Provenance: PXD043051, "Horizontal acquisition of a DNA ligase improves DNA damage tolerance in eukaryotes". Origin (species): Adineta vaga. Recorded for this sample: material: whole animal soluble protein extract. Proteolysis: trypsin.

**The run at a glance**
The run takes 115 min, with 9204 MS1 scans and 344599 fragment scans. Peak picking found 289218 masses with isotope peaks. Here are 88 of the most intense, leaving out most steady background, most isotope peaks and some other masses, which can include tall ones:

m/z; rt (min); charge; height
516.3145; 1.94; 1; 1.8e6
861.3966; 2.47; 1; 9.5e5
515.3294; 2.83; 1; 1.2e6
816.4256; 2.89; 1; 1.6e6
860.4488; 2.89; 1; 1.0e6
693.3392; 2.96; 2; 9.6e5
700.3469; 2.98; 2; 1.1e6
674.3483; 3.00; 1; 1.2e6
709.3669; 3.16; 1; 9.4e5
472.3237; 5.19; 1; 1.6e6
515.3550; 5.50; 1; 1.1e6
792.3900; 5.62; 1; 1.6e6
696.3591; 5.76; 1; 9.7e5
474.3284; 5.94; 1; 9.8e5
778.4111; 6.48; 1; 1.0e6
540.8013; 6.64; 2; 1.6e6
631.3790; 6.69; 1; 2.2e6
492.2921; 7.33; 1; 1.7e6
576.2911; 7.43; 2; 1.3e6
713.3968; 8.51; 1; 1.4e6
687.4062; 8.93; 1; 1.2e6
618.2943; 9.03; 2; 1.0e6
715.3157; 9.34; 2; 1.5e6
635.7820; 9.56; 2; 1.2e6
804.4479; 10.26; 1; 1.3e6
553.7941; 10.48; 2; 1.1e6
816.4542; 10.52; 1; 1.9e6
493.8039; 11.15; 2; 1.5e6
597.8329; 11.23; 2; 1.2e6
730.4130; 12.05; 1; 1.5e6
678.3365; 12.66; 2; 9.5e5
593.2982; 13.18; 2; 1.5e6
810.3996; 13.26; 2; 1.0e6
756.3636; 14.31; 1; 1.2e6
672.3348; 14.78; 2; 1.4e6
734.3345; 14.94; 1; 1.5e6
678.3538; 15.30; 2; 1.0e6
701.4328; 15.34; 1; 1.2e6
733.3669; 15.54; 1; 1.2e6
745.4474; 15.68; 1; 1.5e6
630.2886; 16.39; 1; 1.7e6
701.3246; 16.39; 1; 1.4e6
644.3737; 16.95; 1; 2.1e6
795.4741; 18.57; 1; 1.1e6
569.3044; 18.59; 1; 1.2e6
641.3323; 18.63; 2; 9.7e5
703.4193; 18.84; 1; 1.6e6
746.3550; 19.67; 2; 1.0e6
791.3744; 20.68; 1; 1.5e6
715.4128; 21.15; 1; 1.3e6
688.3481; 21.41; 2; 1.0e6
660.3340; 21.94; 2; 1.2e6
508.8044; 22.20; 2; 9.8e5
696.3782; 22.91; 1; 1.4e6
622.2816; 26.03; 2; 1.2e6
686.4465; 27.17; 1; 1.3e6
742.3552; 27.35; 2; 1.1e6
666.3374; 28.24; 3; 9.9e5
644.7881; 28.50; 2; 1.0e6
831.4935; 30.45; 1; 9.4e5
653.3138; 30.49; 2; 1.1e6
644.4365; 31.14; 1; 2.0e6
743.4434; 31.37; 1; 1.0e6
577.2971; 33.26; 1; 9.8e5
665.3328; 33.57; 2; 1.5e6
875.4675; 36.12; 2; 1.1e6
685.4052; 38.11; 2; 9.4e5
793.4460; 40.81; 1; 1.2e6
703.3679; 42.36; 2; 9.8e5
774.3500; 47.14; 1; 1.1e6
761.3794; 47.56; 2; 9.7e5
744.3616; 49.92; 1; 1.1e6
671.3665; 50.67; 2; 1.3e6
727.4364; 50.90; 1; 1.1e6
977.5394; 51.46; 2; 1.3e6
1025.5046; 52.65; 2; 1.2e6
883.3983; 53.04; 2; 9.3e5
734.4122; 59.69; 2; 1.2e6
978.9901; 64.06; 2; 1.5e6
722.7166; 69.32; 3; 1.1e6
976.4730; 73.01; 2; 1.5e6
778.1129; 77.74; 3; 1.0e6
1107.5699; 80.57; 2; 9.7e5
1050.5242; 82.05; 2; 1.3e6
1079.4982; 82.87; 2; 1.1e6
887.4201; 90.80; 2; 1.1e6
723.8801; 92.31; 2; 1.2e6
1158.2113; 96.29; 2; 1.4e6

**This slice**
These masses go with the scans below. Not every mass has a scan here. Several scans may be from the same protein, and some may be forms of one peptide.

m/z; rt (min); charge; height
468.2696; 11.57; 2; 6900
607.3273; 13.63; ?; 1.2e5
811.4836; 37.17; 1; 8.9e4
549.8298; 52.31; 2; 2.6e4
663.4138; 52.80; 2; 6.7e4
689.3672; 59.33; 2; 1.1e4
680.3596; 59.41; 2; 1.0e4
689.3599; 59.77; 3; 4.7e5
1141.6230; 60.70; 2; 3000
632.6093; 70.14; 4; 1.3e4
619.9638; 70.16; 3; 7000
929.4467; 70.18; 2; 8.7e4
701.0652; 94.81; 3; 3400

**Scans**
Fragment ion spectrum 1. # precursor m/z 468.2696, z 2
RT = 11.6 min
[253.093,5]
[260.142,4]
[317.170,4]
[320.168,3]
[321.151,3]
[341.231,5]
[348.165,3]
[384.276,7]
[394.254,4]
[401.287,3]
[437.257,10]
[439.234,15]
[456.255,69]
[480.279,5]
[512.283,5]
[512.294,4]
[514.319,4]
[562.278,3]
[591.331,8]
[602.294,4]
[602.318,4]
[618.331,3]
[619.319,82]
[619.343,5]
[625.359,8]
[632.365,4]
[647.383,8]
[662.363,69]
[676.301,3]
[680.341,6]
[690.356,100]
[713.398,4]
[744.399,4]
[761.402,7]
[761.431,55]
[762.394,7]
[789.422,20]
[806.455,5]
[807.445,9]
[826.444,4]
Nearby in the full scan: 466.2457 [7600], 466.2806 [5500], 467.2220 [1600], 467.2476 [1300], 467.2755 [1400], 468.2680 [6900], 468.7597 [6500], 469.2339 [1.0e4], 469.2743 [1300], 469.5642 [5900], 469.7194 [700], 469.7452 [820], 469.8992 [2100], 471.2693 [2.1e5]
What each peak is: {"690.36": "b6", "619.32": "b5", "456.26": "b4", "662.36": "a6", "761.43": "a7", "789.42": "b7", "439.23": "b4-17", "762.39": "y7-17", "480.28": "y4", "341.23": "b3", "602.29": "b5-17"}
First choice: RAIDYAVK
Assignment confidence: 95%
Protein: Electron transfer flavoprotein subunit beta (EDS130_LOCUS31562, A0A815ETC2, Adineta ricciae)

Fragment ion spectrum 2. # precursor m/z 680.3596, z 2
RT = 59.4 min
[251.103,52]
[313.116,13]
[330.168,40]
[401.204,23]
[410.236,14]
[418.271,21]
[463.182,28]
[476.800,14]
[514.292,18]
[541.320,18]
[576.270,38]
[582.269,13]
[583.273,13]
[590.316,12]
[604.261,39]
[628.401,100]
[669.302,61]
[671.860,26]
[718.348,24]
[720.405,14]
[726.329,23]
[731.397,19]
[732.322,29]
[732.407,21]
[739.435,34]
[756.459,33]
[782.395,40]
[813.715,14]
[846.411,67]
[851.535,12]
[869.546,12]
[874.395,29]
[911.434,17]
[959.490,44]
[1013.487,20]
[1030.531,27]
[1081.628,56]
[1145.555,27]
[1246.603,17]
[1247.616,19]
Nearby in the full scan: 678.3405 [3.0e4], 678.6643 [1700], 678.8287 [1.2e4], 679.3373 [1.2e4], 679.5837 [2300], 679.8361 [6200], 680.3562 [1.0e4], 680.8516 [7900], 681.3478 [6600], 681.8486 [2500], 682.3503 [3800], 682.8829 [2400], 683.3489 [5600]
What each peak is: {"628.40": "y6", "1081.63": "y10", "251.10": "a2", "604.26": "b5", "576.27": "a5", "739.44": "y7-17", "756.46": "y7", "732.32": "b6", "671.86": "p-17^2", "418.27": "y4", "1013.49": "b9", "541.32": "y10^2", "476.80": "y9^2", "869.55": "y8", "851.54": "y8-18"}
First choice: DYET(-h2o)LQPLAISK
Assignment confidence: 60%
Other possibilities: DYE(-h2o)TLQPLAISK (confidence 25%)
Same sequence; the site is what is uncertain.
Protein: Electron transfer flavoprotein subunit beta (EDS130_LOCUS31562, A0A815ETC2, Adineta ricciae)

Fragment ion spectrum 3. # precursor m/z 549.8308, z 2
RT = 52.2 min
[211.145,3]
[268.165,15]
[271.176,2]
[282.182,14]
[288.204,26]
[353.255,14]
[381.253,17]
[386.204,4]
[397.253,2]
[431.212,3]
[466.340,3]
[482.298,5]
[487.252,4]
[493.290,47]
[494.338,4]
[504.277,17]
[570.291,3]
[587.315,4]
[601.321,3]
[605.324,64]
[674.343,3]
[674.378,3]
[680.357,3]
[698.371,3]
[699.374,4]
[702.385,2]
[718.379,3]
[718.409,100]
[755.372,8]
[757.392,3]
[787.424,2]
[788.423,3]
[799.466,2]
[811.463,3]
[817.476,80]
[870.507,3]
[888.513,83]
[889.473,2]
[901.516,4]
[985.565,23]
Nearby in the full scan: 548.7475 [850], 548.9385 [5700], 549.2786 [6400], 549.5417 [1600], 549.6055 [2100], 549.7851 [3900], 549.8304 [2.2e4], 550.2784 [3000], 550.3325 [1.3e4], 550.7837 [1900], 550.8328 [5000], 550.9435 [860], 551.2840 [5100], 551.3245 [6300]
What each peak is: {"718.41": "y6", "888.51": "y8", "817.48": "y7", "605.32": "y5", "493.29": "y9^2", "288.20": "y2", "985.57": "y9", "381.25": "b4", "504.28": "y4", "268.17": "PAV internal", "282.18": "b3", "353.26": "a4", "482.30": "PAVIT internal", "587.32": "y5-18", "386.20": "y3-17", "494.34": "b5", "487.25": "y4-17", "811.46": "b8", "431.21": "ITTD internal", "466.34": "a5", "211.15": "b2", "870.51": "y8-18", "271.18": "y2-17", "799.47": "y7-18"}
First choice: LPAVITTDLR
Assignment confidence: 99%
Protein: a variant or close relative of Electron transfer flavoprotein subunit beta (EDS130_LOCUS31562, A0A815ETC2, Adineta ricciae)

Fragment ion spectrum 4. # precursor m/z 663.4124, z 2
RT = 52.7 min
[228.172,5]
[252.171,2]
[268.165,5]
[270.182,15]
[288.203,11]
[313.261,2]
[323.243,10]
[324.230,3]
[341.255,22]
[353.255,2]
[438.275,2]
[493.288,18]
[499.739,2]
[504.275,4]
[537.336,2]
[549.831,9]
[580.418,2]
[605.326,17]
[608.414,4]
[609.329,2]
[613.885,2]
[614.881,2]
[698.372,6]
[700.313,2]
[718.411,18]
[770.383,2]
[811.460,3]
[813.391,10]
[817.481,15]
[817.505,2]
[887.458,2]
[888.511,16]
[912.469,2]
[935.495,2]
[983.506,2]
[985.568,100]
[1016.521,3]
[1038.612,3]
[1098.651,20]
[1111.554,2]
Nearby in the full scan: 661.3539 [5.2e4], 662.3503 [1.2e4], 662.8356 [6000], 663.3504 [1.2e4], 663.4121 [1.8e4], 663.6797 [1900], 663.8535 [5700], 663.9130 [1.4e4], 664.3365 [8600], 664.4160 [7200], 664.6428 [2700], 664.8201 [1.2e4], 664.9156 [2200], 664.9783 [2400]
Compared with scan 3, the neutral mass is about 227.16 Da heavier. The peaks in common include scan 3's y2, y4, y5, y6, y7, y8, y9 and y9^2. Shifted by that mass: that scan's b4 to 608.41 (b6 here), b8 to 1038.61 (b10 here).
What each peak is: {"985.57": "y9", "341.26": "b3", "1098.65": "y10", "493.29": "y9^2", "718.41": "y6", "605.33": "y5", "888.51": "y8", "817.48": "y7", "288.20": "y2", "323.24": "b3-18", "549.83": "y10^2", "228.17": "b2", "268.17": "PAV internal", "608.41": "b6", "504.28": "y4", "324.23": "b3-17", "1038.61": "b10", "313.26": "a3", "580.42": "a6"}
First choice: VKLPAVITTDLR
Assignment confidence: 99%
Protein: a variant or close relative of Electron transfer flavoprotein subunit beta (EDS130_LOCUS31562, A0A815ETC2, Adineta ricciae)

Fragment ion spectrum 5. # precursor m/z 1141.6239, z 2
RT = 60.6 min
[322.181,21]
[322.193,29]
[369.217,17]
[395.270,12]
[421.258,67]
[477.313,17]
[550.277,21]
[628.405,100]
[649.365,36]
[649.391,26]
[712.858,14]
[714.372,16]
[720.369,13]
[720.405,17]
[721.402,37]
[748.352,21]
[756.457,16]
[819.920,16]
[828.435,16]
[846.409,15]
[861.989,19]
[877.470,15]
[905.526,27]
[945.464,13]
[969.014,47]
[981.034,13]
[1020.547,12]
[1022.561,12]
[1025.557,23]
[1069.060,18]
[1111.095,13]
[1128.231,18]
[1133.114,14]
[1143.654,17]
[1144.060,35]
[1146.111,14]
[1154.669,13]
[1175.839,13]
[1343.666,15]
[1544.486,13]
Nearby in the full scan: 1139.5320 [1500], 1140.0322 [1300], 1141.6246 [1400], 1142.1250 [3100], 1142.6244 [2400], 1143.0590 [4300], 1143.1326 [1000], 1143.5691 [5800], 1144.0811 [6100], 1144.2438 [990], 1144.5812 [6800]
What each peak is: {"628.41": "y6", "421.26": "b4", "649.37": "b6", "322.19": "b3", "905.53": "b9", "720.41": "b7", "756.46": "y7", "1133.11": "p-17^2", "981.03": "y18^2", "1020.55": "b10"}
First choice: AIHVEVAGKDYETLQPLAISK
Assignment confidence: 90%
Protein: Electron transfer flavoprotein subunit beta (EDS130_LOCUS31562, A0A815ETC2, Adineta ricciae)

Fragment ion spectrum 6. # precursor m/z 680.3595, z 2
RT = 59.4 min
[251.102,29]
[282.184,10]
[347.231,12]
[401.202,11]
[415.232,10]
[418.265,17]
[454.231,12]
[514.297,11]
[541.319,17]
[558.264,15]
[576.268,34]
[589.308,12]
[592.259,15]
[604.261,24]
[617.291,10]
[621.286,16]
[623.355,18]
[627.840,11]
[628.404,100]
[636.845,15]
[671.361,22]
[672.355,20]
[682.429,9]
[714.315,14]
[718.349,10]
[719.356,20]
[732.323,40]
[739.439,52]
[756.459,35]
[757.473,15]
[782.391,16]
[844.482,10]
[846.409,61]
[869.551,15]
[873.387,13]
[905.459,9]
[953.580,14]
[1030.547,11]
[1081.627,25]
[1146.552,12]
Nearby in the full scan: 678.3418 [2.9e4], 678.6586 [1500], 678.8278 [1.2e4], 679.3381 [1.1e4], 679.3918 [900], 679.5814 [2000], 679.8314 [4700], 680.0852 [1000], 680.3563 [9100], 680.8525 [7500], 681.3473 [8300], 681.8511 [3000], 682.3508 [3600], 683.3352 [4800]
What each peak is: {"628.40": "y6", "739.44": "y7-17", "732.32": "b6", "756.46": "y7", "576.27": "a5", "251.10": "a2", "1081.63": "y10", "604.26": "b5", "671.36": "p-18^2", "418.27": "y4", "541.32": "y10^2", "869.55": "y8", "714.32": "b6-18", "454.23": "ET(-h2o)LQ internal", "347.23": "y3", "282.18": "PLA internal"}
First choice: DYET(-h2o)LQPLAISK
Assignment confidence: 55%
Other possibilities: DYE(-h2o)TLQPLAISK (confidence 30%)
Same sequence; the site is what is uncertain.
Protein: Electron transfer flavoprotein subunit beta (EDS130_LOCUS31562, A0A815ETC2, Adineta ricciae)

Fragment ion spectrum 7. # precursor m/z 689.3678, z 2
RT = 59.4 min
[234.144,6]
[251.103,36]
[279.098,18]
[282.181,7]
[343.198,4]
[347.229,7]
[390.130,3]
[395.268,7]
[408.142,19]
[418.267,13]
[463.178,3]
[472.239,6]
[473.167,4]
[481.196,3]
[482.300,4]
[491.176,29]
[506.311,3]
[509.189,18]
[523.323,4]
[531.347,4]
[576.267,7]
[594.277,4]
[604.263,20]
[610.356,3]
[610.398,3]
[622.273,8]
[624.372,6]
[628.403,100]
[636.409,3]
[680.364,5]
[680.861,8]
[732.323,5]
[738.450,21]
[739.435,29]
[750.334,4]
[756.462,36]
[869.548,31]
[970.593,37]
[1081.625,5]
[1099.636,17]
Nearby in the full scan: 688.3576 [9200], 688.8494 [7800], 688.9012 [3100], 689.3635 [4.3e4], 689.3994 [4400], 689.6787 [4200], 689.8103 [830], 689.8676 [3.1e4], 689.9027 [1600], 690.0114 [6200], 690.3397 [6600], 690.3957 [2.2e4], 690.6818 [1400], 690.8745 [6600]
What each peak is: {"628.40": "y6", "970.59": "y9", "251.10": "a2", "756.46": "y7", "869.55": "y8", "739.44": "y7-17", "491.18": "b4-18", "738.45": "y7-18", "604.26": "b5-18", "408.14": "b3", "279.10": "b2", "509.19": "b4", "1099.64": "y10", "418.27": "y4", "622.27": "b5", "680.86": "p-17^2", "347.23": "y3", "282.18": "PLA internal", "395.27": "PLAI internal", "234.14": "y2", "472.24": "ETLQ internal", "732.32": "b6-18", "1081.63": "y10-18", "680.36": "p-18^2", "482.30": "PLAIS internal", "594.28": "a5", "343.20": "TLQ internal", "750.33": "b6", "531.35": "y5", "610.40": "y6-18", "481.20": "a4", "390.13": "b3-18"}
First choice: DYETLQPLAISK
Assignment confidence: 99%
Protein: Electron transfer flavoprotein subunit beta (EDS130_LOCUS31562, A0A815ETC2, Adineta ricciae)

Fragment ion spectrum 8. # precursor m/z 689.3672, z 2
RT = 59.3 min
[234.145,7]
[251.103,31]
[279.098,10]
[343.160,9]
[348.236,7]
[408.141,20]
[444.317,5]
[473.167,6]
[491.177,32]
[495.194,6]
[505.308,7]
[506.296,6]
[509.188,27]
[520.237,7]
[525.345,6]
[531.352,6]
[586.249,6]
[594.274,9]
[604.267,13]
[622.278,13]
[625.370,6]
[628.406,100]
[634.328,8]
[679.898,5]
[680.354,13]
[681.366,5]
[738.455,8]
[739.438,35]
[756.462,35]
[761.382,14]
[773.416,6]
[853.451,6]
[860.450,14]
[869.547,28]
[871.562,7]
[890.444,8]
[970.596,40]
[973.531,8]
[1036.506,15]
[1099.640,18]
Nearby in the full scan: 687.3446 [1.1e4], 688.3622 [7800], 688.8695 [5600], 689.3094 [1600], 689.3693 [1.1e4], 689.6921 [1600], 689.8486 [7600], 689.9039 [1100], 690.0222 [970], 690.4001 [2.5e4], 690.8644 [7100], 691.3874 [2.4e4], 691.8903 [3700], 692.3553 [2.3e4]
The same precursor as scan 7 and at about the same time. Recurring here: scan 7's b5, y2, y5, y6, y7, y8, y9 and y10.
What each peak is: {"628.41": "y6", "970.60": "y9", "756.46": "y7", "739.44": "y7-17", "491.18": "b4-18", "251.10": "a2", "869.55": "y8", "509.19": "b4", "408.14": "b3", "1099.64": "y10", "622.28": "b5", "604.27": "b5-18", "279.10": "b2", "594.27": "a5", "738.46": "y7-18", "234.15": "y2", "531.35": "y5"}
First choice: DYETLQPLAISK
Assignment confidence: 99%
Protein: Electron transfer flavoprotein subunit beta (EDS130_LOCUS31562, A0A815ETC2, Adineta ricciae)
Probably co-isolated: NDLFQQLESER, 2+, precursor 689.83. Ions: b3 343.16, y4 520.24, y6 761.38, y8 1036.51

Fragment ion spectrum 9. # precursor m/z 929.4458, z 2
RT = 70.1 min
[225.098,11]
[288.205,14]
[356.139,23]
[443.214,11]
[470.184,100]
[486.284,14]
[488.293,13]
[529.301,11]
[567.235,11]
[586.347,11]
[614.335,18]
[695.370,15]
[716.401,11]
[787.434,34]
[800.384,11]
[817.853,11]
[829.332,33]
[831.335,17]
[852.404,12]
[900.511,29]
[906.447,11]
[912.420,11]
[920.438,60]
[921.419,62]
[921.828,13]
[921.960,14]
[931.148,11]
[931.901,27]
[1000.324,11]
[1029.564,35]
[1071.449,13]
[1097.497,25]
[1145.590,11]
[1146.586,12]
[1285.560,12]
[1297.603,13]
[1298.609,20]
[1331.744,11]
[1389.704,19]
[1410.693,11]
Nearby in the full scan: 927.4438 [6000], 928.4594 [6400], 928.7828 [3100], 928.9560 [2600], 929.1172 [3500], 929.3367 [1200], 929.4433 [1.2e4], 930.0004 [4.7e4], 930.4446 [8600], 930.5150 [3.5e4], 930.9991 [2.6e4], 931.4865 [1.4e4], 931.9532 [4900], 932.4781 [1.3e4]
What each peak is: {"470.18": "b4", "920.44": "p-18^2", "1029.56": "y9", "787.43": "y7", "829.33": "b7", "900.51": "y8", "356.14": "b3", "288.21": "y2", "1071.45": "b9", "852.40": "y15-17^2", "225.10": "b2", "567.24": "b5", "443.21": "EEAI internal", "716.40": "y6"}
First choice: HSMNPFDEIAVEEAIR
Assignment confidence: 99%
Protein: Electron transfer flavoprotein subunit beta (EDS130_LOCUS31562, A0A815ETC2, Adineta ricciae)

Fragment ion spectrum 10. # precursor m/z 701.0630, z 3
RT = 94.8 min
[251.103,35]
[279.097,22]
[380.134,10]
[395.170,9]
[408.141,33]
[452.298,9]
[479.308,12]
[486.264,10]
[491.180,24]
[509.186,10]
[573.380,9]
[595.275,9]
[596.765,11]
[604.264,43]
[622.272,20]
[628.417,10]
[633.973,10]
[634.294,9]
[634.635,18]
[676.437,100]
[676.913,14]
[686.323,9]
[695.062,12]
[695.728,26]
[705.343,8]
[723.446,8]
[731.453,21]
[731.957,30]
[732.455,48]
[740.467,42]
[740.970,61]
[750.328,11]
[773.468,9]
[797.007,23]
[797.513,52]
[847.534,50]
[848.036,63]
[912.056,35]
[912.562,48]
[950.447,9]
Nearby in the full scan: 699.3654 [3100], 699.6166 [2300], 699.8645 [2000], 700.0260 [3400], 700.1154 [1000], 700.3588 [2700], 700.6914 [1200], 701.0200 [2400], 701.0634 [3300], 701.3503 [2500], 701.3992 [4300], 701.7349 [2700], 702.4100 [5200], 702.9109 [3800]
What each peak is: {"676.44": "y13^2", "848.04": "y16^2 13C", "740.97": "y14^2 13C", "847.53": "y16^2", "912.56": "y17^2 13C", "732.46": "y14-17^2 13C", "604.26": "b5-18", "740.47": "y14^2", "912.06": "y17^2", "251.10": "a2", "408.14": "b3", "731.96": "y14-17^2", "491.18": "b4-18", "797.01": "y15^2", "279.10": "b2", "731.45": "y14-18^2", "622.27": "b5", "479.31": "y9^2", "695.06": "p-18^3", "750.33": "b6", "509.19": "b4"}
First choice: DYETLQPLAISK(cam)LIAAVAK
Assignment confidence: 35%
Protein: Electron transfer flavoprotein subunit beta (EDS130_LOCUS31562, A0A815ETC2, Adineta ricciae), if the peptide is right

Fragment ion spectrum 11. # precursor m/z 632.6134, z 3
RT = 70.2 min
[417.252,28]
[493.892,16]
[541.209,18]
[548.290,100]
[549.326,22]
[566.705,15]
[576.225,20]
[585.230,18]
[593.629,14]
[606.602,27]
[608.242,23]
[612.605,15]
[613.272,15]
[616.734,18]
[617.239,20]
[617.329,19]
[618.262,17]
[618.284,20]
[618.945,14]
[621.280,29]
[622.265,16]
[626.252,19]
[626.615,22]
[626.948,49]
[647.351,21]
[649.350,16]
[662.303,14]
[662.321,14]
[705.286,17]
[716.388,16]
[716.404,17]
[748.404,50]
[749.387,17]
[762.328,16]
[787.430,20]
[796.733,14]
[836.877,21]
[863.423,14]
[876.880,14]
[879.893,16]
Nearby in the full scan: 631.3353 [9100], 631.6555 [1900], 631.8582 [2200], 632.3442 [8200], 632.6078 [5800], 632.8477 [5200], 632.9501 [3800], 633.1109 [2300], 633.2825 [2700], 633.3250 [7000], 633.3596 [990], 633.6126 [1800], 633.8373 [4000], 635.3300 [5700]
What each peak is: {"626.95": "p-17^3", "626.62": "p-18^3", "787.43": "y7", "617.33": "y5", "762.33": "y13-17^2", "879.89": "y15^2", "716.39": "y6"}
First choice: HSMNPFDEIAVEEAIR, carrying a calcium ion in place of two protons (+37.947 Da) at an undetermined site
Assignment confidence: 40%
Protein: Electron transfer flavoprotein subunit beta (EDS130_LOCUS31562, A0A815ETC2, Adineta ricciae), if the peptide is right

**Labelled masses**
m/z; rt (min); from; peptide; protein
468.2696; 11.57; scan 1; RAIDYAVK; Electron transfer flavoprotein subunit beta (A0A815ETC2)
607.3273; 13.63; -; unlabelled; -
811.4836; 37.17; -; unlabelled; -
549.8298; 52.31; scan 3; LPAVITTDLR; a variant or close relative of Electron transfer flavoprotein subunit beta (A0A815ETC2)
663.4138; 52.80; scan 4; VKLPAVITTDLR; a variant or close relative of Electron transfer flavoprotein subunit beta (A0A815ETC2)
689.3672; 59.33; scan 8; DYETLQPLAISK; Electron transfer flavoprotein subunit beta (A0A815ETC2)
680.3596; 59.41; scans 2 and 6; DYET(-h2o)LQPLAISK (site uncertain); Electron transfer flavoprotein subunit beta (A0A815ETC2)
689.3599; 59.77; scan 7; DYETLQPLAISK; Electron transfer flavoprotein subunit beta (A0A815ETC2)
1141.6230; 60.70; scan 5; AIHVEVAGKDYETLQPLAISK; Electron transfer flavoprotein subunit beta (A0A815ETC2)
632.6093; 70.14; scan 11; HSMNPFDEIAVEEAIR with a calcium ion in place of two protons (+37.947 Da) (unlocalised) (only a guess); Electron transfer flavoprotein subunit beta (A0A815ETC2), if the peptide is right
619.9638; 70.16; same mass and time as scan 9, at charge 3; HSMNPFDEIAVEEAIR; Electron transfer flavoprotein subunit beta (A0A815ETC2)
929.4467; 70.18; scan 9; HSMNPFDEIAVEEAIR; Electron transfer flavoprotein subunit beta (A0A815ETC2)
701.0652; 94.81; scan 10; DYETLQPLAISK(cam)LIAAVAK (only a guess); Electron transfer flavoprotein subunit beta (A0A815ETC2), if the peptide is right

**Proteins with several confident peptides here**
- Scans 1, 2, 3, 4, 5, 6, 7, 8 and 9: 6 peptides of Electron transfer flavoprotein subunit beta (EDS130_LOCUS31562, A0A815ETC2, Adineta ricciae) or of its close relatives. Scans 10 and 11 may belong here too.